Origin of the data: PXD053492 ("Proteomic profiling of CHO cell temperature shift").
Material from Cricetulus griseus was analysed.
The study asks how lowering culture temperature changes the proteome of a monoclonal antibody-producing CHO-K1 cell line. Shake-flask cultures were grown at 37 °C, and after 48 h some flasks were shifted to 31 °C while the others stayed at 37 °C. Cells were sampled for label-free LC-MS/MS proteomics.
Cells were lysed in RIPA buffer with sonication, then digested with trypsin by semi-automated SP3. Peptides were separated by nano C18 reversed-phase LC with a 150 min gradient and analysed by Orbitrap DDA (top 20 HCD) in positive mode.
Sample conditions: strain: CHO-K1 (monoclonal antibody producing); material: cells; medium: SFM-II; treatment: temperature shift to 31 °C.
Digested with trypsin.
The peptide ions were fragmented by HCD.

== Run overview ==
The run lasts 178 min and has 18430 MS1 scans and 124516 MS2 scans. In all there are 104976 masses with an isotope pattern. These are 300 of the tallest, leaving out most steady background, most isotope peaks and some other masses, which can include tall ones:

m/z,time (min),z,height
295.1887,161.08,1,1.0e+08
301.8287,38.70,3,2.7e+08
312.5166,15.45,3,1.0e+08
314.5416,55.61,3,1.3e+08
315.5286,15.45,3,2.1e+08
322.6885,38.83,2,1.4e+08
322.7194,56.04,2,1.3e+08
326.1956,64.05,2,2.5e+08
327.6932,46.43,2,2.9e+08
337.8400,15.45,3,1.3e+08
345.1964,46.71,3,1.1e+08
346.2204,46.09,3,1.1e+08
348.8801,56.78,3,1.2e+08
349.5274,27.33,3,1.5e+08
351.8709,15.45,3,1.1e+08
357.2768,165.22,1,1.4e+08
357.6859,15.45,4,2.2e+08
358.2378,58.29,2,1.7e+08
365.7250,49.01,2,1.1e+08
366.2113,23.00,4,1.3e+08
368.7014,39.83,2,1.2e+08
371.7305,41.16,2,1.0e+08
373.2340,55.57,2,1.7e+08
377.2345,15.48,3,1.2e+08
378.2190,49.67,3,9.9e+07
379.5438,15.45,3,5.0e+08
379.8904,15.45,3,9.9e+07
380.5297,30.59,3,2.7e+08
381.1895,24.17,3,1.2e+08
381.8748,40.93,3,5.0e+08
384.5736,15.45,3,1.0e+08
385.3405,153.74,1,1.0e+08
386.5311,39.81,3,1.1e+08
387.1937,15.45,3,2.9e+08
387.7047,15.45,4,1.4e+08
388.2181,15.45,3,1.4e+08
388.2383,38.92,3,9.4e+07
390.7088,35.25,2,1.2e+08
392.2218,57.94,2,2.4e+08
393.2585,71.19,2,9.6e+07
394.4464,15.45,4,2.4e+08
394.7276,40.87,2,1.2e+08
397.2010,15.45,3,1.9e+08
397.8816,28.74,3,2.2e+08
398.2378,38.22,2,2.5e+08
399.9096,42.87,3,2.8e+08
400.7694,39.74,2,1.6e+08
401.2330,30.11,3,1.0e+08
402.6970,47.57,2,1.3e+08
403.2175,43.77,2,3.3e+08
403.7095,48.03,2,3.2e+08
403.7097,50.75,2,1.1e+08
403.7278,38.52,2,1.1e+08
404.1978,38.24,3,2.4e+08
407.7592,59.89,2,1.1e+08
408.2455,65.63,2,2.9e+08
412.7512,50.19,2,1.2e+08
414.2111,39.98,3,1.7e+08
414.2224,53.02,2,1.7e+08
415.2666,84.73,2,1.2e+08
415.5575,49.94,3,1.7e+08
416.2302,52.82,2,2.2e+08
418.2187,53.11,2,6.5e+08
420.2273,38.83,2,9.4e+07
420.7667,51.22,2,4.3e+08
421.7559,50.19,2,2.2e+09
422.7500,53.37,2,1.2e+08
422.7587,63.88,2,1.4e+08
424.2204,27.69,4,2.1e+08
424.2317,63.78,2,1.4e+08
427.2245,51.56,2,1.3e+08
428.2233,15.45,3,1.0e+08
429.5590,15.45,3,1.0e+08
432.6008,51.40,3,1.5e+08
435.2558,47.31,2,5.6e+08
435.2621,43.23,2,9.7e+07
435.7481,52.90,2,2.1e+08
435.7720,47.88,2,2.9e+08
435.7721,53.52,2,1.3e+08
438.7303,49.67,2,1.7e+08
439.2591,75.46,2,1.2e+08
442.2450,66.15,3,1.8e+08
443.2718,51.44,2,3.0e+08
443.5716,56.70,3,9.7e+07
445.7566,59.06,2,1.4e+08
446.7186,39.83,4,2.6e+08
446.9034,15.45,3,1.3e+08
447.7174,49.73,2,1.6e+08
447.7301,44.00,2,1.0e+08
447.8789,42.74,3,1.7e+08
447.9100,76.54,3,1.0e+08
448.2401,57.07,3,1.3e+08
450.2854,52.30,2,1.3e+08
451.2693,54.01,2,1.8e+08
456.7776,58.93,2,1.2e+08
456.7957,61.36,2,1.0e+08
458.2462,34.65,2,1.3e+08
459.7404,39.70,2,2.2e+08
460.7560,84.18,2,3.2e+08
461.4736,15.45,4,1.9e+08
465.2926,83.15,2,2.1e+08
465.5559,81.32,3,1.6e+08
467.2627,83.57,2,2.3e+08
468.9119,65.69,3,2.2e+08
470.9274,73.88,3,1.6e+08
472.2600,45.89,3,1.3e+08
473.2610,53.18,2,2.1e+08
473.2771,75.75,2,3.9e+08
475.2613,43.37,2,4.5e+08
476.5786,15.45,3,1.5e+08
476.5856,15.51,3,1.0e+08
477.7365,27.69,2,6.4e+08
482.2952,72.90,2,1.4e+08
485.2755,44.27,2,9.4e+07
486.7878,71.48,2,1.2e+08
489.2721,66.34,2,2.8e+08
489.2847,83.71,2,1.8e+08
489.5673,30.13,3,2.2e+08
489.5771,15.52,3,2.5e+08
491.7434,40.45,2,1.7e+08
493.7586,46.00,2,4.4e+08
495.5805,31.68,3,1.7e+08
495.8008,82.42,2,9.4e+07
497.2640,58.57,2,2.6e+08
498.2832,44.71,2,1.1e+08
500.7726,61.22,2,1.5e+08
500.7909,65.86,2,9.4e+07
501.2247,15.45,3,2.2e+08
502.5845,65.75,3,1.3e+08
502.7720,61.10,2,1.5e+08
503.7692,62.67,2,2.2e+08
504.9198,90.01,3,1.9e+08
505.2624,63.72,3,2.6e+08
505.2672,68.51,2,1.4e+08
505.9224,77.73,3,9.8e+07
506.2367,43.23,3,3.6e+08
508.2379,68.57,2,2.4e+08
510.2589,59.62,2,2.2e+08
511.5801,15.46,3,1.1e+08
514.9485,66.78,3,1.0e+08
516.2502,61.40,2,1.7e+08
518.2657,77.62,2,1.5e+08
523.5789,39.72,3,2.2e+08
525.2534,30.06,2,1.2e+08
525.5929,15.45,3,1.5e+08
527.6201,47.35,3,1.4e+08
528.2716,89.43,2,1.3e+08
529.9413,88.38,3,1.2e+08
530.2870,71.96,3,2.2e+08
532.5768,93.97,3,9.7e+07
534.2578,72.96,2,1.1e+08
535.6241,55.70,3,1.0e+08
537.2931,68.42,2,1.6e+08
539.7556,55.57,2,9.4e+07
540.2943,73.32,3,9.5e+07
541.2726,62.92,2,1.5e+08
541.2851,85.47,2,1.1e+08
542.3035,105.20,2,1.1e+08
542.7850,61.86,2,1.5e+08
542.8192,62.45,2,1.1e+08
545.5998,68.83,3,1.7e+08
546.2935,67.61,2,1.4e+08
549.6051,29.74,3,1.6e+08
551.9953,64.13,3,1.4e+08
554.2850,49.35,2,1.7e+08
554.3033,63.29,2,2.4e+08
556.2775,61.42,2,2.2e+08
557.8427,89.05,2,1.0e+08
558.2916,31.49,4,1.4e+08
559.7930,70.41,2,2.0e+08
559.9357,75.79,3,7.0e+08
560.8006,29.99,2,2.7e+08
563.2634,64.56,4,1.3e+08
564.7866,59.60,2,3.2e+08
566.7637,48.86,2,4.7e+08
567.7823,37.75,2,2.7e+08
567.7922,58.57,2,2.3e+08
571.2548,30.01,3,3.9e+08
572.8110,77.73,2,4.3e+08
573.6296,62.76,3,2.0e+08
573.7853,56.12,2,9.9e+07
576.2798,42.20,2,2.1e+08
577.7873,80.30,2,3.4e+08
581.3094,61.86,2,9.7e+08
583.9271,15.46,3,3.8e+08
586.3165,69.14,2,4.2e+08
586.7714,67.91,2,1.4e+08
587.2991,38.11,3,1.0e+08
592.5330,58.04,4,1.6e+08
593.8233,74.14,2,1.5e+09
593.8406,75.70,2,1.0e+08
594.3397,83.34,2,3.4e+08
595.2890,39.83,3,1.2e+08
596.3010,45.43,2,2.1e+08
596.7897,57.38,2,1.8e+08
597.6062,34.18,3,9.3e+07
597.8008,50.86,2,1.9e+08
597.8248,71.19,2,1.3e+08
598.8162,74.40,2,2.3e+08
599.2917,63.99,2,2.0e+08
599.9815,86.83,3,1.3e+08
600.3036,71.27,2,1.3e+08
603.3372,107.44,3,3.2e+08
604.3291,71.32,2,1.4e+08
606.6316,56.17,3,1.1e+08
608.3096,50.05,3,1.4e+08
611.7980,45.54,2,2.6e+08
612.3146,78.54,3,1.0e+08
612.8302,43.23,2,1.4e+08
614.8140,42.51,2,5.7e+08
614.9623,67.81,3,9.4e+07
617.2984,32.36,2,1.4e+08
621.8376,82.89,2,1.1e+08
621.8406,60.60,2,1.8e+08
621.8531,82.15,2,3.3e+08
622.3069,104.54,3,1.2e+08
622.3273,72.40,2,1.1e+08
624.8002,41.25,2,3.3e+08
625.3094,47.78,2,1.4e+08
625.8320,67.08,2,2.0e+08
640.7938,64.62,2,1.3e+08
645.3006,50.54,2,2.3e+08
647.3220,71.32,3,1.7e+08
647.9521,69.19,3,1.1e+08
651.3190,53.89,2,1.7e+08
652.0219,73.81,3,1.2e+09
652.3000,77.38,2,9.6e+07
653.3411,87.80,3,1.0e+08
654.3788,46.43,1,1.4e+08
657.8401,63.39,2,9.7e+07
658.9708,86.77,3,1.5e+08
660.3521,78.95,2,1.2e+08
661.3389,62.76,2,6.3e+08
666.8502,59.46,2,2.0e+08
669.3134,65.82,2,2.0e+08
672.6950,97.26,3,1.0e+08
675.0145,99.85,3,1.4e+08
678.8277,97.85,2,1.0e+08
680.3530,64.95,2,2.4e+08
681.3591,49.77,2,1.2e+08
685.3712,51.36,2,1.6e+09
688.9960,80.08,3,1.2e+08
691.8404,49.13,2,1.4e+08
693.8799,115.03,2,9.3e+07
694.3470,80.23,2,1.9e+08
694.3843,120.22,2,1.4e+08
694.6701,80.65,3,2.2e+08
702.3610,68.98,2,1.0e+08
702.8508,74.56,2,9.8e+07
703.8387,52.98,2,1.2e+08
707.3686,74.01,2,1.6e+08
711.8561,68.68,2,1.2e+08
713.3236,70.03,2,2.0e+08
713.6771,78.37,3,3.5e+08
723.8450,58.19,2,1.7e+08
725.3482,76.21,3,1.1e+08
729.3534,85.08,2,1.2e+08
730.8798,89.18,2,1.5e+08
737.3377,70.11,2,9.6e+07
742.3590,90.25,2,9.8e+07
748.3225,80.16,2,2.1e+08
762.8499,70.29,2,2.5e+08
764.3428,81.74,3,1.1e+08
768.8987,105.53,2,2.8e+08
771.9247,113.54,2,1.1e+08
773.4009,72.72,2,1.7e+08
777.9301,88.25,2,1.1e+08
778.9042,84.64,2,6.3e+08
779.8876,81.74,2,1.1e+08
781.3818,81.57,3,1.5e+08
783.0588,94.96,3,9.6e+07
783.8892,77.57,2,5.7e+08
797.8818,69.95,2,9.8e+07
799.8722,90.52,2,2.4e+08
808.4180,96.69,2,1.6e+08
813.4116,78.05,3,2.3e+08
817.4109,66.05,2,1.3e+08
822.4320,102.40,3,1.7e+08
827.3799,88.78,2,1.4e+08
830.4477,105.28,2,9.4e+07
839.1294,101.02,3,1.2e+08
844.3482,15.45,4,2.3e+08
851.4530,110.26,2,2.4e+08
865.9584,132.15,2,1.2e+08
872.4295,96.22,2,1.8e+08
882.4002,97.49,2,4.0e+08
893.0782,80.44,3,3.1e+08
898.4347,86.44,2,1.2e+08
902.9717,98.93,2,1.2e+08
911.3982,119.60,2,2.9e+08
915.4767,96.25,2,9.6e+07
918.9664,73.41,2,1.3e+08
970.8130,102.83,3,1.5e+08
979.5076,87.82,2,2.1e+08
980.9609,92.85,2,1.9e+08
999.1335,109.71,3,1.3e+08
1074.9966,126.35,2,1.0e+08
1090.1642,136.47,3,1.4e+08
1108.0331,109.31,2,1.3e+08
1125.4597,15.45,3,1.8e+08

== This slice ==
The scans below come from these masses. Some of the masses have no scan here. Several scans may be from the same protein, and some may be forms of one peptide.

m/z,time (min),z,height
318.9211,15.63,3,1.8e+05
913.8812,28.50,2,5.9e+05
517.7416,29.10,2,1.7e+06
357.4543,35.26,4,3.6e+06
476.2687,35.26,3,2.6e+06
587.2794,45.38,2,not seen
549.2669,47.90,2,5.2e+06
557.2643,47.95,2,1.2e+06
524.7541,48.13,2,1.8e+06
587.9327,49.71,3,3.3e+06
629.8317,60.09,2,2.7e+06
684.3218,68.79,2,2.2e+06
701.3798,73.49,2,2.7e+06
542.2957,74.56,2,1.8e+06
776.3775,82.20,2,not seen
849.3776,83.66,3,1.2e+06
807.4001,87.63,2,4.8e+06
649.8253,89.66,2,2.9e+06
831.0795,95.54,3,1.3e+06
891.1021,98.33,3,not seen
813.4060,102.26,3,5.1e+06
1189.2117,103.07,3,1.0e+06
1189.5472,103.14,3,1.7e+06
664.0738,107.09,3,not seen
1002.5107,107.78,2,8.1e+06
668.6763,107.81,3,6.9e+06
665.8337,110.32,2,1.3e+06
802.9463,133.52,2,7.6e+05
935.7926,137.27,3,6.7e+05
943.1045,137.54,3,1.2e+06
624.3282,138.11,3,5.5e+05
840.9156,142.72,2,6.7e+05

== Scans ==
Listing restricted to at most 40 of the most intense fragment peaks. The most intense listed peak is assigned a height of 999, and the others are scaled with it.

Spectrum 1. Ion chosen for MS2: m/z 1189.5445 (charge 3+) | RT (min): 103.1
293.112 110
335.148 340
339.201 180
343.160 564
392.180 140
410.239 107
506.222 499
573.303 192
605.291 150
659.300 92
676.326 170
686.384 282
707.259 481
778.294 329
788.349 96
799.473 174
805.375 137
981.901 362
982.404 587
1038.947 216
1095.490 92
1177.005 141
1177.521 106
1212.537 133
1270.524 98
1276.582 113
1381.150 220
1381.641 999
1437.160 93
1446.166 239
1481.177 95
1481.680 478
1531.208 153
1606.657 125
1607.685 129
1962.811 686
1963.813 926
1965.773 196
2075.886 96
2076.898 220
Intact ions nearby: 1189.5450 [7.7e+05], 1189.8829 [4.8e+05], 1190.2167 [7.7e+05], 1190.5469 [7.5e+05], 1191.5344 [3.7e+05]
Fragment ions: 335.148 y2 +C(cam)R; 707.259 y5 +PC(cam)D; 778.294 y6 +A; 1270.524 y10; 1607.685 y13 +AHQ(deam); 1963.813 y17; 982.404 y17^2; 2076.898 y18 +I; 1038.947 y18^2; 1095.490 y19^2 +I; 1177.005 y20^2 +Y; 1212.537 y21^2 +A; 1276.582 y22^2 +Q; 1381.641 y24^2 +PI; 1446.166 y25^2 +E; 1481.680 y26^2 +A; 1531.208 y27^2 +V; 343.160 b3 +NVE; 506.222 b4 +Y; 605.291 b5 +V; 676.326 b6 +A; 805.375 b7 +E; 1437.160 y25-18^2; 659.300 b6-17; 788.349 b7-17; 293.112 internal-EY; 410.239 internal-PIQA; 573.303 internal-PIQAY
Proposed sequence: NVEYVAEPIQAYIIPSGDAHQ(deam)SEYIAPC(cam)DC(cam)R
Estimated confidence: high
Other candidates: none
Protein: Xaa-Pro aminopeptidase 1 (Xpnpep1, A0A8C2MYB7)

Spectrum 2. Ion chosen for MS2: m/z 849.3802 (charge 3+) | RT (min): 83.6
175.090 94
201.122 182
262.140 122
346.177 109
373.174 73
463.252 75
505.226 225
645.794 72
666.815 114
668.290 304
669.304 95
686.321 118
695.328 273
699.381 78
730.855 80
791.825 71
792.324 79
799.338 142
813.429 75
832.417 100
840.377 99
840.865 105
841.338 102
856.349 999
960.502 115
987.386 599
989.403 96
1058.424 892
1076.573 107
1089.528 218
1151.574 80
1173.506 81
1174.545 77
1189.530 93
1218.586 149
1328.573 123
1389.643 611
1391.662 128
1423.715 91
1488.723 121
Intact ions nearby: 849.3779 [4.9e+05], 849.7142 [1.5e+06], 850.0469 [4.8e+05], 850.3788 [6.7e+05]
Fragment ions: 262.140 y2 +DK; 505.226 y4 +NE; 668.290 y5 +Y; 799.338 y6 +M; 856.349 y7 +G; 987.386 y8 +M; 1058.424 y9 +A; 1328.573 y13; 1173.506 y21^2; 201.122 b2 +VT; 463.252 b4 +YV; 699.381 b6 +VH; 813.429 b7 +N; 960.502 b8 +F; 1089.528 b9 +E; 1218.586 b10 +E; 666.815 b12^2 +GG; 1389.643 b13 +G; 695.328 b13^2; 1488.723 b14 +V; 373.174 y3-18; 346.177 b3-18; 686.321 b13-18^2
Proposed sequence: VTYVVHNFEEGGGVAMGMYNEDK
Estimated confidence: very high
Other candidates: none
Protein: Isocitrate dehydrogenase [NADP] (Idh1, G3HU51)

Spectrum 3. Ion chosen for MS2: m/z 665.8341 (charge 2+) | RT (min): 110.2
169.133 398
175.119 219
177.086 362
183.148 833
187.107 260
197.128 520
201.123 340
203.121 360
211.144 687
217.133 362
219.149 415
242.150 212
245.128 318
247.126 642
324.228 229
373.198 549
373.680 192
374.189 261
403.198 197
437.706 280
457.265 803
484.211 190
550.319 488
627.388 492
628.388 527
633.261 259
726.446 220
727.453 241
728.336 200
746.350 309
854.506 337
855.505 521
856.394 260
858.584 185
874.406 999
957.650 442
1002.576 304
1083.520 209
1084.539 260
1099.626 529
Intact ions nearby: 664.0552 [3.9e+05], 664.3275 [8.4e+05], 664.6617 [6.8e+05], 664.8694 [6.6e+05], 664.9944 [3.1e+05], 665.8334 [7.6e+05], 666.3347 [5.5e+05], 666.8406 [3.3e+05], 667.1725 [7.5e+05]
Fragment ions: 247.126 y2 +LD; 457.265 y4 +PL; 633.261 b8; 746.350 b9 +L; 874.406 b10 +Q; 1084.539 b12 +PL; 484.211 b7-18; 728.336 b9-18; 856.394 b10-18; 324.228 internal-PLL; 403.198 internal-SAML
Proposed sequence: AGGSASAMLQPLLD
Estimated confidence: high
Other candidates: none
Protein: Proteasome subunit beta (Psmb1, A0A8C2LRC0)

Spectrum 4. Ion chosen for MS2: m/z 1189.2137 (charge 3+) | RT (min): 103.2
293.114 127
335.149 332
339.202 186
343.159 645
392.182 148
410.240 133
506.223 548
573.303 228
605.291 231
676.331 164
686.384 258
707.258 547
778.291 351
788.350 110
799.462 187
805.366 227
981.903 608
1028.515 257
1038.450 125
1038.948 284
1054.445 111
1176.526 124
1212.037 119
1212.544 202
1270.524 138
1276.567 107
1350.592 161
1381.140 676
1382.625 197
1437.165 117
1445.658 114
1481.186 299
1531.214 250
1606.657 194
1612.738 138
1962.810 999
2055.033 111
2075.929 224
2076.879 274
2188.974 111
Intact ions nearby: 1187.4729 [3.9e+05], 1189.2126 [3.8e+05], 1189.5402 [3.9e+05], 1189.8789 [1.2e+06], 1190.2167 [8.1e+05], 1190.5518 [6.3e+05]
Against scan 1, the neutral mass is about 0.99 Da lighter. Recurring here: scan 1's b4, b5, b6, b7, y2, y5, y6 and y10. Shifted by that mass, divided by the ion's charge: scan 1's y13 to 1606.657, y17 to 1962.810, y17^2 to 981.903, y18^2 to 1038.450, y20^2 to 1176.526.
Fragment ions: 335.149 y2 +C(cam)R; 707.258 y5 +PC(cam)D; 778.291 y6 +A; 1054.445 y8 +YI; 1270.524 y10 +SE; 1606.657 y13 +AHQ; 1962.810 y17; 981.903 y17^2; 1038.450 y18^2 +I; 2188.974 y19 +I; 1176.526 y20^2 +Y; 1212.037 y21^2 +A; 1381.140 y24^2 +PIQ; 1445.658 y25^2 +E; 1481.186 y26^2 +A; 343.159 b3 +NVE; 506.223 b4 +Y; 605.291 b5 +V; 676.331 b6 +A; 805.366 b7 +E; 1437.165 y25-17^2; 788.350 b7-17; 293.114 internal-EY; 339.202 internal-PIQ; 392.182 internal-VEY; 410.240 internal-PIQA; 573.303 internal-PIQAY; 686.384 internal-PIQAYI; 1038.948 y18^2+i; 1212.544 y21^2+i
Proposed sequence: NVEYVAEPIQAYIIPSGDAHQSEYIAPC(cam)DC(cam)R
Estimated confidence: very high
Other candidates: none
Protein: Xaa-Pro aminopeptidase 1 (Xpnpep1, A0A8C2MYB7)

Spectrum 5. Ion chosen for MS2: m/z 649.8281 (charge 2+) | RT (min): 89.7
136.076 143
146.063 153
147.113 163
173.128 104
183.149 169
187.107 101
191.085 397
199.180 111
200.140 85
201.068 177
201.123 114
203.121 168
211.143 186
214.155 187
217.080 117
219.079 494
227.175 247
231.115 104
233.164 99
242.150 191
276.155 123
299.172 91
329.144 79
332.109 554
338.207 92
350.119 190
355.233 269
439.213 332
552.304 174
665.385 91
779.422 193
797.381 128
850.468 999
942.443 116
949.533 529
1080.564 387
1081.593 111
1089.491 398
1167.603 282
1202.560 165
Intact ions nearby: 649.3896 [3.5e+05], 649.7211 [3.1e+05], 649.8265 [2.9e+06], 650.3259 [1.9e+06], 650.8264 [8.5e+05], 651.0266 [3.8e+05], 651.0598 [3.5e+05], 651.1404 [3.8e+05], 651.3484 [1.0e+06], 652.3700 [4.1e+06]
Fragment ions: 147.113 y1 +K; 276.155 y2 +E; 439.213 y3 +Y; 552.304 y4 +L; 665.385 y5 +L; 779.422 y6 +N; 850.468 y7 +A; 949.533 y8 +V; 1080.564 y9 +M; 1167.603 y10 +S; 219.079 b2 +MS; 350.119 b3 +M; 201.068 b2-18; 332.109 b3-18; 191.085 a2; 199.180 internal-LL-28; 203.121 internal-MV-28; 227.175 internal-LL; 231.115 internal-MV; 299.172 internal-ANL; 136.076 imm(Y)
Proposed sequence: MSMVANLLYEK
Estimated confidence: very high
Other candidates: none
Protein: Proteasome subunit beta (Psmb3, A0A3L7HBQ0)

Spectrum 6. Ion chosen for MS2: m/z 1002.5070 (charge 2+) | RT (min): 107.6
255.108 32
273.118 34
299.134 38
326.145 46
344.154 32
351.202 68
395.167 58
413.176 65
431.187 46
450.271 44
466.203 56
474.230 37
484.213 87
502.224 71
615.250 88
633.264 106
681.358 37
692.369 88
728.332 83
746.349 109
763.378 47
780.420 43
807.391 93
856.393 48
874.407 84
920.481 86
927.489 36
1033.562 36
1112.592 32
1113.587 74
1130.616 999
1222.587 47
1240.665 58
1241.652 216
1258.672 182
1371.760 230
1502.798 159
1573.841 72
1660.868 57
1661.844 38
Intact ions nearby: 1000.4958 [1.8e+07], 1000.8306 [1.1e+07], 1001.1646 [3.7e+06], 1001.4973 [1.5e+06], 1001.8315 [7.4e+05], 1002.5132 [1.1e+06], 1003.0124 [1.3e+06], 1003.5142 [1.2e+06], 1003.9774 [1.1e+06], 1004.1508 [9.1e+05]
Compared with scan 3, this peptide measures about 673.35 Da heavier. The peaks in common include that scan's b8, b9 and b10. Moved by the same mass: scan 3's y2 to 920.481 (y8 here), y4 to 1130.616 (y10 here).
Fragment ions: 351.202 y3 +GFK; 450.271 y4 +V; 692.369 y6 +NQ; 807.391 y7 +D; 920.481 y8 +L; 1033.562 y9 +L; 1130.616 y10 +P; 1258.672 y11 +Q; 1371.760 y12 +L; 1502.798 y13 +M; 1573.841 y14 +A; 1660.868 y15 +S; 273.118 b4; 344.154 b5 +A; 431.187 b6 +S; 502.224 b7 +A; 633.264 b8 +M; 746.349 b9 +L; 874.407 b10 +Q; 1113.587 y10-17; 1240.665 y11-18; 1241.652 y11-17; 255.108 b4-18; 326.145 b5-18; 413.176 b6-18; 484.213 b7-18; 615.250 b8-18; 728.332 b9-18; 856.393 b10-18; 474.230 a7; 681.358 internal-PLLDNQ
Proposed sequence: AGGSASAMLQPLLDNQVGFK
Estimated confidence: very high
Other candidates: none
Protein: Proteasome subunit beta (Psmb1, A0A8C2LRC0)

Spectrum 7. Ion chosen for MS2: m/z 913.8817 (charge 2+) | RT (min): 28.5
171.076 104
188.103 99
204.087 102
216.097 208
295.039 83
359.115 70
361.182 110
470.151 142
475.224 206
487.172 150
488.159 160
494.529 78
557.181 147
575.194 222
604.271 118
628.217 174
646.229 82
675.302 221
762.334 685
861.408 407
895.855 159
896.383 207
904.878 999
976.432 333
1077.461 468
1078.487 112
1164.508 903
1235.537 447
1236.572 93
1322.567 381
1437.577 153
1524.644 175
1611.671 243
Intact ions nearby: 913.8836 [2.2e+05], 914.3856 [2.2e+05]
Fragment ions: 361.182 y3 +GER; 475.224 y4 +N; 604.271 y5 +E; 675.302 y6 +A; 762.334 y7 +S; 861.408 y8 +V; 976.432 y9 +D; 1077.461 y10 +T; 1164.508 y11 +S; 1235.537 y12 +A; 1322.567 y13 +S; 1524.644 y15 +SD; 1611.671 y16 +S; 216.097 b2 +QS; 487.172 b5-18; 488.159 b5-17; 575.194 b6-17; 646.229 b7-17; 188.103 a2; 904.878 p-18^2
Proposed sequence: QSSSDSASTDVSAENGER
Estimated confidence: very high
Other candidates: none
Protein: Zinc phosphodiesterase ELAC protein 2 (Elac2, A0A9J7GFK2)

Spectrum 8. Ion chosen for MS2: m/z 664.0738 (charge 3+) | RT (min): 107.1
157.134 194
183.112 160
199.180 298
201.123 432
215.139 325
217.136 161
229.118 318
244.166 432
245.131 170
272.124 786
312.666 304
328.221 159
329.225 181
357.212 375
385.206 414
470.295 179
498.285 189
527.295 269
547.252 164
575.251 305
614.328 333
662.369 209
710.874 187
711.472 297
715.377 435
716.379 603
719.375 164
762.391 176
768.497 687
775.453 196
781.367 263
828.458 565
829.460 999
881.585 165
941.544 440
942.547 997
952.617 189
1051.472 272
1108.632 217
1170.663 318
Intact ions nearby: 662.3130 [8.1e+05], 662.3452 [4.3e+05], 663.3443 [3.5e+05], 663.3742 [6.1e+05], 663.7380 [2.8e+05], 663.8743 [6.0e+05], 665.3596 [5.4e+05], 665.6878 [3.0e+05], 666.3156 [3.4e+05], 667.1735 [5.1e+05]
Fragment ions: 711.472 y7; 768.497 y8 +G; 881.585 y9 +I; 952.617 y10 +A; 1108.632 b12; 183.112 b2-17
Proposed sequence: AKELGLPVGTAAIGPIIAAVK via the M+1 peak
Estimated confidence: low
Other candidates: none
Protein: Zinc phosphodiesterase ELAC protein 2 (Elac2, A0A9J7GFK2), if the peptide is right

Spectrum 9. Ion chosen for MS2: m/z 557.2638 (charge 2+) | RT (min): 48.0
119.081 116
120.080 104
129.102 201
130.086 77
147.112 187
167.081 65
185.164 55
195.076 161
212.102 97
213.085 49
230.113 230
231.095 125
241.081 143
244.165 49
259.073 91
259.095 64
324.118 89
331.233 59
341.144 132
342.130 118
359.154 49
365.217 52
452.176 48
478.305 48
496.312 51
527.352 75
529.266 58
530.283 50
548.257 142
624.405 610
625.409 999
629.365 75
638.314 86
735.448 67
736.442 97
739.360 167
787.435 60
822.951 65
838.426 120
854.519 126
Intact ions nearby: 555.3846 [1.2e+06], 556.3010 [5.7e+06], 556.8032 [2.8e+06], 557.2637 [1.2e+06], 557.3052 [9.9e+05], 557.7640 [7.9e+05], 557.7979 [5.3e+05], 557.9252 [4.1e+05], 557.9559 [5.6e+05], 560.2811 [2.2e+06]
Fragment ions: 147.112 y1 +K; 638.314 y5; 739.360 y6 +T; 838.426 y7 +V; 129.102 y1-18; 130.086 y1-17; 212.102 b2-64; 259.073 b2-17; 548.257 p-18^2; 120.080 imm(F)
Proposed sequence: QM(ox)VTTDFQK
Estimated confidence: very high
Other candidates: none
Protein: Proteasome subunit beta (Psmb3, A0A3L7HBQ0)

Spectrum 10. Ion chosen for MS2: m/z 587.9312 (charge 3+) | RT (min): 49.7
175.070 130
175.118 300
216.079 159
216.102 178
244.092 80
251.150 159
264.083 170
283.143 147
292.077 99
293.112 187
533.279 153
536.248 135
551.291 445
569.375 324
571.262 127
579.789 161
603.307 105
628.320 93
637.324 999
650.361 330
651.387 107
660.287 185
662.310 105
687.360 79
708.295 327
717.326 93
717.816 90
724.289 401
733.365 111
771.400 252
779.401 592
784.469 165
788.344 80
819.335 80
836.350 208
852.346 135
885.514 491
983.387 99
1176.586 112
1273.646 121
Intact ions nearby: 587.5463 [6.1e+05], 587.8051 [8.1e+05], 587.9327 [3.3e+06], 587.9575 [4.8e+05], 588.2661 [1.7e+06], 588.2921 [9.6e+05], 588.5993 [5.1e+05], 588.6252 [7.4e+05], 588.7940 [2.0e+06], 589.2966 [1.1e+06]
Fragment ions: 175.118 y1 +R; 536.248 y4 +EMT; 708.295 y6 +GD; 836.350 y7 +Q; 983.387 y8 +M(ox); 251.150 b2 +IH; 551.291 b6; 650.361 b7 +V; 779.401 b8 +E; 819.335 y7-17; 533.279 b6-18
Proposed sequence: IHGGSVVEM(ox)QGDEMTR
Estimated confidence: very high
Other candidates: none
Protein: Isocitrate dehydrogenase [NADP] (Idh1, G3HU51)

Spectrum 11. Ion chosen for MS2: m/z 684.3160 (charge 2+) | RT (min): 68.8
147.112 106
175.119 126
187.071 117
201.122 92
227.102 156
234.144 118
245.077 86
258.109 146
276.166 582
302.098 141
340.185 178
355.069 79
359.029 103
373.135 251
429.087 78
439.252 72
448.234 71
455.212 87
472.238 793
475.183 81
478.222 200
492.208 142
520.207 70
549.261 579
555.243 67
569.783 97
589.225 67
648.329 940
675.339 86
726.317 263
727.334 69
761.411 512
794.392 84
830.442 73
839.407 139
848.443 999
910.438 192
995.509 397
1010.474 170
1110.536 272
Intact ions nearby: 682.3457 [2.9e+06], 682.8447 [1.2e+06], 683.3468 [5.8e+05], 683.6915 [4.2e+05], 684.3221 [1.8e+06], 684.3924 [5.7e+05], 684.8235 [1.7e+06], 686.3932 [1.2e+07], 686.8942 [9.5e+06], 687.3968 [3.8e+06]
Fragment ions: 175.119 y1 +R; 276.166 y2 +T; 478.222 y4 +SD; 549.261 y5 +A; 648.329 y6 +V; 761.411 y7 +I; 848.443 y8 +S; 995.509 y9 +F; 1110.536 y10 +D; 258.109 b3 +AGE; 373.135 b4 +D; 520.207 b5 +F; 830.442 y8-18; 589.225 b6-18; 492.208 a5; 187.071 internal-GE; 201.122 internal-SI; 245.077 internal-ED; 302.098 internal-GED
Proposed sequence: AGEDFSIVASDTR
Estimated confidence: high
Other candidates: none
Protein: Proteasome subunit beta (Psmb1, A0A8C2LRC0)

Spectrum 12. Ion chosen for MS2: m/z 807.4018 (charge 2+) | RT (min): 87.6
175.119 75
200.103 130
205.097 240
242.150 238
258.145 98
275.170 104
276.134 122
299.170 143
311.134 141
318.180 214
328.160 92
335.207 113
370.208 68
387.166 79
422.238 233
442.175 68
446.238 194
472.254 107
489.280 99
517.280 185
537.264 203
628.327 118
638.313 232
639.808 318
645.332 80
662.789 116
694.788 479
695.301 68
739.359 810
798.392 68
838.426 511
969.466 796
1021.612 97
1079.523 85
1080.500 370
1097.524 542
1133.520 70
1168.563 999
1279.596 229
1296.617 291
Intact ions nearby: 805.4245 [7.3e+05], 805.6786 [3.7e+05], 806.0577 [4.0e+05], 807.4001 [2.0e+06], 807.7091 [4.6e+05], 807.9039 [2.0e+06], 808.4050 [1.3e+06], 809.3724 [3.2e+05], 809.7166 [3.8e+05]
Relative to scan 9, the neutral mass is about 500.28 Da heavier. The peaks in common include scan 9's y5, y6 and y7.
Fragment ions: 275.170 y2 +QK; 422.238 y3 +F; 537.264 y4 +D; 638.313 y5 +T; 739.359 y6 +T; 838.426 y7 +V; 969.466 y8 +M; 1097.524 y9 +Q; 1168.563 y10 +A; 1296.617 y11 +Q; 205.097 b2 +FG; 318.180 b3 +I; 446.238 b4 +Q; 517.280 b5 +A; 645.332 b6 +Q; 258.145 y2-17; 1079.523 y9-18; 1080.500 y9-17; 1279.596 y11-17; 639.808 y11-18^2; 489.280 a5; 798.392 p-18^2; 200.103 internal-QA; 242.150 internal-IQ; 276.134 internal-FQ; 299.170 internal-GIQ; 328.160 internal-QAQ; 370.208 internal-GIQA
Proposed sequence: FGIQAQMVTTDFQK
Estimated confidence: very high
Other candidates: none
Protein: Proteasome subunit beta (Psmb3, A0A3L7HBQ0)

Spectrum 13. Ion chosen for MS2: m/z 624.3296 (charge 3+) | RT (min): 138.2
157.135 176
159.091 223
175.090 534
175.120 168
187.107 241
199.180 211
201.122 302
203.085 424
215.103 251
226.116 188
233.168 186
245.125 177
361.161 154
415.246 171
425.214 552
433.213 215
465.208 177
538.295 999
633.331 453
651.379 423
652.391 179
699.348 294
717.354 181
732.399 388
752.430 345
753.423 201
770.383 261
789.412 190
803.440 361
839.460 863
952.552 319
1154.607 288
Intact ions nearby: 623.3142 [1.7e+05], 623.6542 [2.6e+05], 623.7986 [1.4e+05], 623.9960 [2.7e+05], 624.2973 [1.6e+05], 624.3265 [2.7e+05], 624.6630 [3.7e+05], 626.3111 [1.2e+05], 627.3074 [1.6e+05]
Fragment ions: 175.120 y1 +R; 425.214 y3 +YS; 538.295 y4 +L; 651.379 y5 +I; 752.430 y6 +T; 839.460 y7 +S; 952.552 y8 +L; 1154.607 y10 +AM; 203.085 b2 +AM; 717.354 b8; 245.125 y2-17; 699.348 b8-18; 770.383 b9-18; 175.090 a2; 201.122 internal-LS; 433.213 internal-MLST
Proposed sequence: AMTTGAIAAMLSTILYSR
Estimated confidence: very high
Other candidates: none
Protein: Proteasome subunit beta (Psmb1, A0A8C2LRC0)

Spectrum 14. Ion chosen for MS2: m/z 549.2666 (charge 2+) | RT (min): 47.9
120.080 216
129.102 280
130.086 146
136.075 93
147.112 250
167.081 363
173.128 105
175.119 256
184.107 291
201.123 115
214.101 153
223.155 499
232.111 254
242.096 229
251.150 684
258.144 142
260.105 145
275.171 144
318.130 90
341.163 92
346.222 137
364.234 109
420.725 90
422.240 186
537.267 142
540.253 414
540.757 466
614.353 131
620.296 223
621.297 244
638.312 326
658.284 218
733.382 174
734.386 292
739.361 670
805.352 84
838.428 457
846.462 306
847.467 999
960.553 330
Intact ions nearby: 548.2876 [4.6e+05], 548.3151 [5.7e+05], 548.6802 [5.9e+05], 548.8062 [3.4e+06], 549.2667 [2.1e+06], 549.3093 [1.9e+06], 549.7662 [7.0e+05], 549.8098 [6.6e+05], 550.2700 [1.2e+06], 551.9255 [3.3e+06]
Relative to scan 9, this peptide measures about 15.99 Da lighter. The peaks in common include that scan's y1, y5, y6 and y7.
Fragment ions: 147.112 y1 +K; 275.171 y2 +Q; 422.240 y3 +F; 537.267 y4 +D; 638.312 y5 +T; 739.361 y6 +T; 838.428 y7 +V; 260.105 b2 +QM; 129.102 y1-18; 130.086 y1-17; 258.144 y2-17; 620.296 y5-18; 242.096 b2-18; 341.163 b3-18; 658.284 b6-18; 805.352 b7-18; 232.111 a2; 540.757 p-17^2; 173.128 internal-VT-28; 201.123 internal-VT; 318.130 internal-TTD; 120.080 imm(F)
Proposed sequence: QMVTTDFQK
Estimated confidence: very high
Other candidates: none
Protein: Proteasome subunit beta (Psmb3, A0A3L7HBQ0)

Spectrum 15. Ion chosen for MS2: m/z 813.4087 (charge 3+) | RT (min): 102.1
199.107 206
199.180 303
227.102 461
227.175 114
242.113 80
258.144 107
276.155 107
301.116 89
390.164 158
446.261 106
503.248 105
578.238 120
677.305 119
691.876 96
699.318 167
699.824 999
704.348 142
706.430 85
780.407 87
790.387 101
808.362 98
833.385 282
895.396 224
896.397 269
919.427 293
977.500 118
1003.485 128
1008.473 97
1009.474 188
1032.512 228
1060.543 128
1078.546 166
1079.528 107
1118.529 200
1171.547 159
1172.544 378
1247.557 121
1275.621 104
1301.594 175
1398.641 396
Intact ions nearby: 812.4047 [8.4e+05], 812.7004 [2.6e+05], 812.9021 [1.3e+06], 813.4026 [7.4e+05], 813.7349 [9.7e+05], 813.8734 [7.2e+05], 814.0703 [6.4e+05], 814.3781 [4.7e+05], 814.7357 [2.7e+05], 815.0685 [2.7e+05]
Fragment ions: 276.155 y2 +EK; 446.261 y4 +AV; 704.348 y6 +EE; 833.385 y7 +E; 1003.485 y9 +GL; 1118.529 y10 +D; 1247.557 y11 +E; 301.116 b3 +DAN; 977.500 b9; 1078.546 b10 +T; 1032.512 b19^2; 258.144 y2-18; 1060.543 b10-18
Proposed sequence: DANLLIHEATLEDGLEEEAVEK
Estimated confidence: high
Other candidates: none
Protein: Zinc phosphodiesterase ELAC protein 2 (Elac2, A0A9J7GFK2)

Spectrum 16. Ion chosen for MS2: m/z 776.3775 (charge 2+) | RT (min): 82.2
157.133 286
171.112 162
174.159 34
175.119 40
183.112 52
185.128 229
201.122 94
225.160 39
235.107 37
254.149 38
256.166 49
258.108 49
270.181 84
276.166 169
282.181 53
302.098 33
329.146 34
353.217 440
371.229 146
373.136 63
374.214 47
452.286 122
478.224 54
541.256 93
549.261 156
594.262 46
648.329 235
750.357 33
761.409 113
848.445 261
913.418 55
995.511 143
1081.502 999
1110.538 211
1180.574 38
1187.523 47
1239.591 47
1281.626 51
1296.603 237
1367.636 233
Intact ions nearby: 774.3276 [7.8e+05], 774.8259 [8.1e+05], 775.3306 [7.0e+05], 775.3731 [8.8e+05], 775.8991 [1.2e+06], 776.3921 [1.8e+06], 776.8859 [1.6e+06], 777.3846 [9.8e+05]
Against scan 11, this peptide measures about 184.12 Da heavier. The peaks in common include that scan's y2, y4, y5, y6, y7, y8, y9 and y10.
Fragment ions: 175.119 y1 +R; 276.166 y2 +T; 478.224 y4 +SD; 549.261 y5 +A; 648.329 y6 +V; 761.409 y7 +I; 848.445 y8 +S; 995.511 y9 +F; 1110.538 y10 +D; 1239.591 y11 +E; 1296.603 y12 +G; 1367.636 y13 +A; 185.128 b2 +AI; 256.166 b3 +A; 157.133 a2; 171.112 internal-VA; 183.112 internal-SI-18; 201.122 internal-SI; 235.107 internal-FS; 258.108 internal-AGE; 302.098 internal-GED; 371.229 internal-SIVA; 373.136 internal-AGED
Proposed sequence: AIAGEDFSIVASDTR
Estimated confidence: very high
Other candidates: none
Protein: Proteasome subunit beta (Psmb1, A0A8C2LRC0)

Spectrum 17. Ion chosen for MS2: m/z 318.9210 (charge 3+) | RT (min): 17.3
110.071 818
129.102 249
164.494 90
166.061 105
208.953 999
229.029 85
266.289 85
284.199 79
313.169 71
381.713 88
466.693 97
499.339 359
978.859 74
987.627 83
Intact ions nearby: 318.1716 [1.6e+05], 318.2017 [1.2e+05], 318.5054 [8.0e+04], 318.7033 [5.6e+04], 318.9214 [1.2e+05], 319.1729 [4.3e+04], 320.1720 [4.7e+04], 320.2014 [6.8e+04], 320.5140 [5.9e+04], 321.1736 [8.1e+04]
Fragment ions: none made
Proposed sequence: no confident match

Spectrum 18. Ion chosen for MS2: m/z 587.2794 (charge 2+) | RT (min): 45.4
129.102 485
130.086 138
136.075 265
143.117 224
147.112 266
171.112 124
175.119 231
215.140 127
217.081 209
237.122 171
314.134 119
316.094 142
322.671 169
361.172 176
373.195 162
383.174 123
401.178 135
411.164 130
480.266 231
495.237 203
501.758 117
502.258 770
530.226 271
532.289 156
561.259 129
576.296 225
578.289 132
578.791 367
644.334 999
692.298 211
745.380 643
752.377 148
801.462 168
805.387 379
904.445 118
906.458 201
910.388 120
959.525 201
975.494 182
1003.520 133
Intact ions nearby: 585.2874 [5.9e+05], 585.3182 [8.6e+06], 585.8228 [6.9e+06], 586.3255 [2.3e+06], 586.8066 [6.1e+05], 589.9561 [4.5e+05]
Fragment ions: 175.119 y1 +R; 644.334 y5; 322.671 y5^2; 745.380 y6 +T; 373.195 y6^2; 959.525 y8 +TI; 480.266 y8^2; 316.094 b3 +C(pyrocam)AT; 530.226 b5 +IT; 411.164 b4-18; 314.134 internal-TPD
Proposed sequence: C(pyrocam)ATITPDEKR
Estimated confidence: low
Other candidates: none
Protein: Isocitrate dehydrogenase [NADP] (Idh1, G3HU51), if the peptide is right

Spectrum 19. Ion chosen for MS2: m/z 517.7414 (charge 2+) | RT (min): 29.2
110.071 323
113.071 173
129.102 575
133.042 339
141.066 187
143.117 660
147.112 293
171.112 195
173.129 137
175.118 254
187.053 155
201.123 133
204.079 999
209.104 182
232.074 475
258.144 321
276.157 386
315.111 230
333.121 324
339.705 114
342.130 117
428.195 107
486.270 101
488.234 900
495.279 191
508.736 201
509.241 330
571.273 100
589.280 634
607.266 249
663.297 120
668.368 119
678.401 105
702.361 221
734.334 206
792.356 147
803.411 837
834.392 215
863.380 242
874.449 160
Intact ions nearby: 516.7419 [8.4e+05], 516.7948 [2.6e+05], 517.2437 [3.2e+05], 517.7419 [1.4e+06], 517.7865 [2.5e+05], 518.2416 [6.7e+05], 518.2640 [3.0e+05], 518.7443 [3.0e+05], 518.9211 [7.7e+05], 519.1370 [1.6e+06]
Fragment ions: 147.112 y1 +K; 276.157 y2 +E; 488.234 y4 +PD; 589.280 y5 +T; 702.361 y6 +I; 803.411 y7 +T; 874.449 y8 +A; 232.074 b2 +C(cam)A; 333.121 b3 +T; 129.102 y1-18; 258.144 y2-18; 571.273 y5-18; 315.111 b3-18; 428.195 b4-18; 133.042 a1; 204.079 a2; 508.736 p-18^2; 342.130 internal-PDE
Proposed sequence: C(cam)ATITPDEK
Estimated confidence: very high
Other candidates: none
Protein: Isocitrate dehydrogenase [NADP] (Idh1, G3HU51)

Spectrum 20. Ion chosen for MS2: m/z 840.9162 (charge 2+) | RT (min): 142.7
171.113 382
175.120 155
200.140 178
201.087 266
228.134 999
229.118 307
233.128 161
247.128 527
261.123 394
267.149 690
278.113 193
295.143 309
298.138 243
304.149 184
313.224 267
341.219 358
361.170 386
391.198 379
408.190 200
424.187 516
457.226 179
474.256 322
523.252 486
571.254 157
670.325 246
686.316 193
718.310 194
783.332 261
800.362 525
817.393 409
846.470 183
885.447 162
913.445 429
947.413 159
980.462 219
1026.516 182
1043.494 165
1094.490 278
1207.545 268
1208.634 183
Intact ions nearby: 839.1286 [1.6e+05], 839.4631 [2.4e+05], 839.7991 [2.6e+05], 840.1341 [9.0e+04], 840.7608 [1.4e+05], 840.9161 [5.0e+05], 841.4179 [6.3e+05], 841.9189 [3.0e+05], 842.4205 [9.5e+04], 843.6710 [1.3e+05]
Fragment ions: 247.128 y2 +LD; 304.149 y3 +G; 361.170 y4 +G; 474.256 y5 +I; 295.143 b2 +FF; 718.310 b5 +PYY; 817.393 b6 +V; 980.462 b7 +Y; 1094.490 b8 +N; 229.118 y2-18; 267.149 a2; 228.134 internal-IGG; 341.219 internal-NII; 391.198 internal-YNI; 408.190 internal-FPY; 424.187 internal-PYY; 523.252 internal-PYYV; 571.254 internal-FPYY; 686.316 internal-PYYVY; 800.362 internal-PYYVYN
Proposed sequence: FFPYYVYNIIGGLD
Estimated confidence: very high
Other candidates: none
Protein: Proteasome subunit beta (Psmb1, A0A8C2LRC0)

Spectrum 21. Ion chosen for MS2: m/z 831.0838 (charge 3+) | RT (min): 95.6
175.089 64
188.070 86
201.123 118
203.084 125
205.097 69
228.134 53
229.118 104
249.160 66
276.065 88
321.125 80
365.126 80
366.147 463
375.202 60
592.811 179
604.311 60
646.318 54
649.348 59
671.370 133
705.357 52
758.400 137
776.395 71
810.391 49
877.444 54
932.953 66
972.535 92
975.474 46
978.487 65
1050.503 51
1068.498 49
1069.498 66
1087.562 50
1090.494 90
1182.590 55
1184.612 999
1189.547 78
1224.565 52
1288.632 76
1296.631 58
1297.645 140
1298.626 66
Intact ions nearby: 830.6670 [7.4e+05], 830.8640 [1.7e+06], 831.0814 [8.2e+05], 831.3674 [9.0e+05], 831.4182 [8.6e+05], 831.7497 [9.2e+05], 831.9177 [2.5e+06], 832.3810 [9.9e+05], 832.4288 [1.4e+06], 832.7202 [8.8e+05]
Fragment ions: 604.311 y5; 705.357 y6 +T; 776.395 y7 +A; 877.444 y8 +T; 978.487 y9 +T; 229.118 b2 +DL; 201.123 a2
Proposed sequence: DLLN(deam)GVKPQDVDFATTATPTQMK
Estimated confidence: low
Other candidates: DLLNGVKPQDVDFATTATPTQMK via the M+1 peak (very low)
Protein: CCA tRNA nucleotidyltransferase 1, mitochondrial (Trnt1, G3H337)

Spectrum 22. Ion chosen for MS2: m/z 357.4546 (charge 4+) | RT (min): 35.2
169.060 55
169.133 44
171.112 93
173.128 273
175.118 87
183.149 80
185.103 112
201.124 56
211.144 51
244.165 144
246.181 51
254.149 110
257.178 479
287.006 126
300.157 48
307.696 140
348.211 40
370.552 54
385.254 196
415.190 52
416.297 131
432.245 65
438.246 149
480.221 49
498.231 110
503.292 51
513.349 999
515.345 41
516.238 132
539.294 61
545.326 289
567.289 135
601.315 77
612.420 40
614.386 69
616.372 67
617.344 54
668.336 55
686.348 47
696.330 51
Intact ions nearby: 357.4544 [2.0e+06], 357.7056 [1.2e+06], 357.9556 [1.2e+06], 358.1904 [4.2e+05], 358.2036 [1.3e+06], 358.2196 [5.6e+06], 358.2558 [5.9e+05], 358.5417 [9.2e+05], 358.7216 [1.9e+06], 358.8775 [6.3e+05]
Fragment ions: 416.297 y3 +LRK; 513.349 y4 +P; 257.178 y4^2; 612.420 y5 +V; 300.157 b3 +EGI; 169.060 b2-18; 438.246 b4-18; 567.289 b5-18; 696.330 b6-18; 171.112 internal-GI; 173.128 internal-TV-28; 183.149 internal-PL-28; 201.124 internal-TV; 211.144 internal-PL; 415.190 internal-REE; 516.238 internal-REET
Proposed sequence: EGIREETVPLRK
Estimated confidence: high
Other candidates: none
Protein: Proteasome subunit beta (Psmb1, A0A8C2LRC0)

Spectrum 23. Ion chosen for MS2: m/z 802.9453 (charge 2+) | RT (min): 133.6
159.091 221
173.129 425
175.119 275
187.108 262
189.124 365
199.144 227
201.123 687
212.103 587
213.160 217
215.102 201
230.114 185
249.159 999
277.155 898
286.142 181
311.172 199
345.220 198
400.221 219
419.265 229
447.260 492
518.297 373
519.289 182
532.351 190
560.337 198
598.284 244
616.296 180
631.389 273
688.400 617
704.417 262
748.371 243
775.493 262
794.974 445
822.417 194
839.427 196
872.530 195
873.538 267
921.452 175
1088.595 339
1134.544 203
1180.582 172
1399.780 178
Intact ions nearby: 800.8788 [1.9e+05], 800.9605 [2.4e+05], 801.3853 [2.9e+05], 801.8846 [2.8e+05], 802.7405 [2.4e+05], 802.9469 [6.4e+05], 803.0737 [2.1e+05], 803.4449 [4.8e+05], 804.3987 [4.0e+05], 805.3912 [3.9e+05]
Fragment ions: 189.124 y2 +VA; 277.155 b2 +LY; 447.260 b4 +IG; 560.337 b5 +L; 631.389 b6 +A; 688.400 b7 +G; 872.530 b9 +LA; 1088.595 b11 +TD; 400.221 y4-18; 249.159 a2; 419.265 a4; 532.351 a5
Proposed sequence: LYIGLAGLATDVQTVA
Estimated confidence: very high
Other candidates: none
Protein: Proteasome subunit beta (Psmb3, A0A3L7HBQ0)

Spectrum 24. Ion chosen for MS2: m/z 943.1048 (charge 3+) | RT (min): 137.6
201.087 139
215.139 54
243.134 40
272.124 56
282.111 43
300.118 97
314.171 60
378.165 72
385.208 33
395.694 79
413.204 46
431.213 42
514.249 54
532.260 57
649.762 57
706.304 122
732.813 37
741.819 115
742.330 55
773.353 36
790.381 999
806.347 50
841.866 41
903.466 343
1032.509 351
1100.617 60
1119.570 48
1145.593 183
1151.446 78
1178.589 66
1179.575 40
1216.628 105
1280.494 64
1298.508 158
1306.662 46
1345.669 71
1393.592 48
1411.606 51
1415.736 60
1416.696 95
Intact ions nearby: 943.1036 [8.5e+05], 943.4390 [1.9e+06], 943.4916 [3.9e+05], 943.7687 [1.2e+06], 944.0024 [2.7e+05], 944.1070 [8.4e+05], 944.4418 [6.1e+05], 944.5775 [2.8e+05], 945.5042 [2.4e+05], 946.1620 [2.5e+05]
Fragment ions: 790.381 y6; 395.694 y6^2; 903.466 y7 +L; 1032.509 y8 +E; 1145.593 y9 +L; 1216.628 y10 +A; 1345.669 y11 +E; 1416.696 y12 +A; 431.213 b4; 532.260 b5 +T; 1151.446 b10; 1298.508 b11 +F; 1411.606 b12 +I; 773.353 y6-17; 300.118 b3-18; 413.204 b4-18; 514.249 b5-18; 1280.494 b11-18; 1393.592 b12-18; 201.087 internal-AE; 215.139 internal-TL; 243.134 internal-LE; 272.124 internal-AEA; 314.171 internal-IAE; 385.208 internal-IAEA
Proposed sequence: DTTLTC(cam)NTDEFIAEALELPNFQER
Estimated confidence: very high
Other candidates: none
Protein: Zinc phosphodiesterase ELAC protein 2 (Elac2, A0A9J7GFK2)

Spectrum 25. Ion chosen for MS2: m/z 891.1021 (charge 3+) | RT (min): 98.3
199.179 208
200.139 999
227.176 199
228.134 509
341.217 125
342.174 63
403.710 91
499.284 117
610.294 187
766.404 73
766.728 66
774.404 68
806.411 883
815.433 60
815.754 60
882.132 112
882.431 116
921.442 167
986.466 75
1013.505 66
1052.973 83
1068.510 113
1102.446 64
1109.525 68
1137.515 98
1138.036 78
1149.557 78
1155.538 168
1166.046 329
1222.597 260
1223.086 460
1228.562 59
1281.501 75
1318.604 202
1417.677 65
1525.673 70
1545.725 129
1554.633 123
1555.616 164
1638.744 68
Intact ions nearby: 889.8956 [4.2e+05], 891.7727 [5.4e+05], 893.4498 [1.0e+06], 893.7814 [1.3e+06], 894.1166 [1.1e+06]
Fragment ions: 610.294 y5; 806.411 y7 +PV; 403.710 y7^2; 921.442 y8 +D; 1068.510 y9 +F; 1155.538 y10 +S; 1318.604 y11 +Y; 1417.677 y12 +V; 1545.725 y14 +GA; 1166.046 y22^2; 1222.597 y23^2 +I; 228.134 b2 +NI; 341.217 b3 +I; 986.466 y18-17^2; 200.139 a2; 199.179 internal-II-28; 227.176 internal-II
Proposed sequence: NIIGGLDEEGKGAVYSFDPVGSYQR
Estimated confidence: high
Other candidates: none
Protein: Proteasome subunit beta (Psmb1, A0A8C2LRC0)

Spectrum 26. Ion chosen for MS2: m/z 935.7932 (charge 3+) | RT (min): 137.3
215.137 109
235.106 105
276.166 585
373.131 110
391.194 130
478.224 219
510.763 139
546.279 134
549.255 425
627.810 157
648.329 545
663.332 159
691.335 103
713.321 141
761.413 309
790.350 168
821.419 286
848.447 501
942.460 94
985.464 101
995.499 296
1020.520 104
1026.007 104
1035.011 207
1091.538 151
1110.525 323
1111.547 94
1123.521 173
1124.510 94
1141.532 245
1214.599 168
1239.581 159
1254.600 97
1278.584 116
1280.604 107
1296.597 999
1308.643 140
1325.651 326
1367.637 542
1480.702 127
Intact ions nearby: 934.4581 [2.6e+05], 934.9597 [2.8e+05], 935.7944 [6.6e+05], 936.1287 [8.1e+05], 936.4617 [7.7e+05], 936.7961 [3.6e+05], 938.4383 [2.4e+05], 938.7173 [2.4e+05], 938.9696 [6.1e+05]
Against scan 16, the neutral mass is about 1253.62 Da heavier. The peaks in common include that scan's y6, y7, y8, y9, y10, y11, y12 and y13.
Fragment ions: 276.166 y2 +TR; 391.194 y3 +D; 478.224 y4 +S; 549.255 y5 +A; 648.329 y6 +V; 761.413 y7 +I; 848.447 y8 +S; 995.499 y9 +F; 1110.525 y10 +D; 1239.581 y11 +E; 1296.597 y12 +G; 1367.637 y13 +A; 1480.702 y14 +I; 235.106 b2 +FS; 713.321 b6; 1141.532 b11; 1254.600 b12 +L; 1325.651 b13 +A; 1278.584 y12-18; 1111.547 y22-18^2; 1123.521 b11-18; 1124.510 b11-17; 1308.643 b13-17; 373.131 internal-AGED
Proposed sequence: FSPYAFNGGTVLAIAGEDFSIVASDTR
Estimated confidence: very high
Other candidates: none
Protein: Proteasome subunit beta (Psmb1, A0A8C2LRC0)

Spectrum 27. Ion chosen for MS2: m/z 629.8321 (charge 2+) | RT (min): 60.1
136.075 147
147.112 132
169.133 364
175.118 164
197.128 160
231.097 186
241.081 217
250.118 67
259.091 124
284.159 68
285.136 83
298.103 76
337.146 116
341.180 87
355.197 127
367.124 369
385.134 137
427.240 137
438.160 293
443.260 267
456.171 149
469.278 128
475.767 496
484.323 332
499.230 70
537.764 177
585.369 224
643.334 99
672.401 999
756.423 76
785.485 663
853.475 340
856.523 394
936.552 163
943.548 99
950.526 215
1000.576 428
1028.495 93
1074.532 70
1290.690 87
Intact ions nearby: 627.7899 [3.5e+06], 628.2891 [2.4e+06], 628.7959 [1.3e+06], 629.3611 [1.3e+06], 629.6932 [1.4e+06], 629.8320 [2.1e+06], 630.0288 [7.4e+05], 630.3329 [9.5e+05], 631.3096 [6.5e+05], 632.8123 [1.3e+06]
Fragment ions: 175.118 y1 +R; 484.323 y4 +PIV; 585.369 y5 +T; 672.401 y6 +S; 785.485 y7 +L; 856.523 y8 +A; 943.548 y9 +S; 1000.576 y10 +G; 259.091 b2 +EE; 241.081 b2-18; 298.103 b3-18; 385.134 b4-18; 456.171 b5-18; 231.097 a2
Proposed sequence: EEGSALSTPIVR
Estimated confidence: very high
Other candidates: none
Protein: Zinc phosphodiesterase ELAC protein 2 (Elac2, A0A9J7GFK2)

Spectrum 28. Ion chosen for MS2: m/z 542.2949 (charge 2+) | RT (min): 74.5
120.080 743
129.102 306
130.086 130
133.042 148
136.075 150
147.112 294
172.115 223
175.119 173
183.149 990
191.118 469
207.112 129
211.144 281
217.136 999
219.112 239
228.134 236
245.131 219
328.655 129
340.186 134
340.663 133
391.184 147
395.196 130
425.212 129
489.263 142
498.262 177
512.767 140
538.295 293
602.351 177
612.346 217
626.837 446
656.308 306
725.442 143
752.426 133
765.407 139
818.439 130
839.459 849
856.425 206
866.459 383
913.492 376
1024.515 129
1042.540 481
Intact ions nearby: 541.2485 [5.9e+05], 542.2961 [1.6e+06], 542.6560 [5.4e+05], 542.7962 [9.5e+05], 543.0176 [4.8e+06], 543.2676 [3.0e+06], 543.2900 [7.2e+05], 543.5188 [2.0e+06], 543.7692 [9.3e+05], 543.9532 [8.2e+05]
Compared with scan 13, the neutral mass is about 787.39 Da lighter. The peaks in common include that scan's y1, y3, y4, y6 and y7.
Fragment ions: 175.119 y1 +R; 425.212 y3 +YS; 538.295 y4 +L; 752.426 y6 +TI; 839.459 y7 +S; 245.131 b2 +ML; 217.136 a2; 136.075 imm(Y)
Proposed sequence: MLSTILYSR
Estimated confidence: very high
Other candidates: none
Protein: Proteasome subunit beta (Psmb1, A0A8C2LRC0)

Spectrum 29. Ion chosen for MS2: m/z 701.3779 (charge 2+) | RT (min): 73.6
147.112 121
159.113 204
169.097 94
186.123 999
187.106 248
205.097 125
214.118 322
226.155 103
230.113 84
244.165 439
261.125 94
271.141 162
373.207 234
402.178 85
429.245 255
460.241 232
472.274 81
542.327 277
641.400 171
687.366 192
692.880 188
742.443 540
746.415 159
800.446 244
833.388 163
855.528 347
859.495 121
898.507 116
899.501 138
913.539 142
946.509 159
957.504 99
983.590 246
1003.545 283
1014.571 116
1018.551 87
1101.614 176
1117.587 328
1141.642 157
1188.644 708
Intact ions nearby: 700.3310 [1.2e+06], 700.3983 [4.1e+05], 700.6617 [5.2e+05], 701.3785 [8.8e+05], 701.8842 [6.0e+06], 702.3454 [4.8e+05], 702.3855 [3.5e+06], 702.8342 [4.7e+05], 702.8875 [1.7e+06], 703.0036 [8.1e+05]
Fragment ions: 147.112 y1 +K; 373.207 y3 +PE; 460.241 y4 +S; 687.366 y6 +NI; 800.446 y7 +I; 913.539 y8 +L; 1101.614 y10 +ST; 1188.644 y11 +S; 214.118 b2 +NV; 186.123 a2; 159.113 internal-VS-28; 169.097 internal-VS-18; 187.106 internal-VS
Proposed sequence: NVSSTLINISPEK
Estimated confidence: high
Other candidates: none
Protein: Zinc phosphodiesterase ELAC protein 2 (Elac2, A0A9J7GFK2)

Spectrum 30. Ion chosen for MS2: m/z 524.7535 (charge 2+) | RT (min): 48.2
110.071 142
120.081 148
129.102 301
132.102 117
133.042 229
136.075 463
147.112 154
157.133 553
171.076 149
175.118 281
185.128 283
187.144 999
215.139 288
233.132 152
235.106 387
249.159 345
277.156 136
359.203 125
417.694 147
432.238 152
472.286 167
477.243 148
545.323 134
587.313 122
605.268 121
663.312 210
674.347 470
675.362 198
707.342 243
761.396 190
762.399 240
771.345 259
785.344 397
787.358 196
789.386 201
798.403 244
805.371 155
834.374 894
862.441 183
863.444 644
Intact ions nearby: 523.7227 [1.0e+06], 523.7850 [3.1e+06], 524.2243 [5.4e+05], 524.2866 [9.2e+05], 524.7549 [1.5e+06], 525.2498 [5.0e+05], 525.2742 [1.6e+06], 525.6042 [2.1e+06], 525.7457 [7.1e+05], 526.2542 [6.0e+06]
Fragment ions: 175.118 y1 +R; 359.203 y3 +SP; 472.286 y4 +L; 587.313 y5 +D; 674.347 y6 +S; 834.374 y7 +C(cam); 417.694 y7^2; 215.139 b2 +TL; 187.144 a2; 133.042 imm(C(cam))
Proposed sequence: TLC(cam)SDLSPR
Estimated confidence: very high
Other candidates: none
Protein: Xaa-Pro aminopeptidase 1 (Xpnpep1, A0A8C2MYB7)

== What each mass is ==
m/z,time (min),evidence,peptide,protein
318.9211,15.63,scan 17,unassigned,-
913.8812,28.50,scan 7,QSSSDSASTDVSAENGER,Elac2
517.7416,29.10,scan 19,C(cam)ATITPDEK,Idh1
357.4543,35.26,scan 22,EGIREETVPLRK,Psmb1
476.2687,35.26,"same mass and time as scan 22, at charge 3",EGIREETVPLRK,Psmb1
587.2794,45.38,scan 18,C(pyrocam)ATITPDEKR (uncertain),"Idh1, if the peptide is right"
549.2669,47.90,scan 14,QMVTTDFQK,Psmb3
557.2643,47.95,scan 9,QM(ox)VTTDFQK,Psmb3
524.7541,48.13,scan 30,TLC(cam)SDLSPR,Xpnpep1
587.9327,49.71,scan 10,IHGGSVVEM(ox)QGDEMTR,Idh1
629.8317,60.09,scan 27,EEGSALSTPIVR,Elac2
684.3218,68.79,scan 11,AGEDFSIVASDTR,Psmb1
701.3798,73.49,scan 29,NVSSTLINISPEK,Elac2
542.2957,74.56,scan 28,MLSTILYSR,Psmb1
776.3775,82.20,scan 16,AIAGEDFSIVASDTR,Psmb1
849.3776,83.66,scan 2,VTYVVHNFEEGGGVAMGMYNEDK,Idh1
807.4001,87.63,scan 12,FGIQAQMVTTDFQK,Psmb3
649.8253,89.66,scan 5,MSMVANLLYEK,Psmb3
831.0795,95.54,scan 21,DLLN(deam)GVKPQDVDFATTATPTQMK (modification uncertain),Trnt1
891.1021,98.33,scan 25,NIIGGLDEEGKGAVYSFDPVGSYQR,Psmb1
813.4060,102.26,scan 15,DANLLIHEATLEDGLEEEAVEK,Elac2
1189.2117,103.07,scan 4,NVEYVAEPIQAYIIPSGDAHQSEYIAPC(cam)DC(cam)R,Xpnpep1
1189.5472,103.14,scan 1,NVEYVAEPIQAYIIPSGDAHQ(deam)SEYIAPC(cam)DC(cam)R,Xpnpep1
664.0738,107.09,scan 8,AKELGLPVGTAAIGPIIAAVK via the M+1 peak (uncertain),"Elac2, if the peptide is right"
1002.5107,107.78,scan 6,AGGSASAMLQPLLDNQVGFK,Psmb1
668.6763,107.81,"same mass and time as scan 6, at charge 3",AGGSASAMLQPLLDNQVGFK,Psmb1
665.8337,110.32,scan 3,AGGSASAMLQPLLD,Psmb1
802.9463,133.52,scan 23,LYIGLAGLATDVQTVA,Psmb3
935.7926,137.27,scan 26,FSPYAFNGGTVLAIAGEDFSIVASDTR,Psmb1
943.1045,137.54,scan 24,DTTLTC(cam)NTDEFIAEALELPNFQER,Elac2
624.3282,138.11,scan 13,AMTTGAIAAMLSTILYSR,Psmb1
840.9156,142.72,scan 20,FFPYYVYNIIGGLD,Psmb1

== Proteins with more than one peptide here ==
- Scans 1, 4 and 30: 2 peptides of Xaa-Pro aminopeptidase 1 (Xpnpep1, A0A8C2MYB7). These scans cover residues 67-97 and 325-333 of its 671 residues.
- Scans 2, 10 and 19: 3 peptides of Isocitrate dehydrogenase [NADP] (Idh1, G3HU51). These scans cover residues 5-20, 73-81 and 165-187 of its 414 residues. Scan 18 may belong here too.
- Scans 3, 6, 11, 13, 16, 20, 22, 25, 26 and 28: 10 peptides of Proteasome subunit beta (Psmb1, A0A8C2LRC0). These scans cover residues 29-55, 109-126, 128-159, 164-183 and 228-239 of its 240 residues.
- Scans 5, 9, 12, 14 and 23: 4 peptides of Proteasome subunit beta (Psmb3, A0A3L7HBQ0). These scans cover residues 28-41, 49-64 and 88-98 of its 205 residues.
- Scans 7, 15, 24, 27 and 29: 5 peptides of Zinc phosphodiesterase ELAC protein 2 (Elac2, A0A9J7GFK2). These scans cover residues 205-222, 410-421, 439-462, 501-513 and 682-703 of its 854 residues. Scan 8 may belong here too.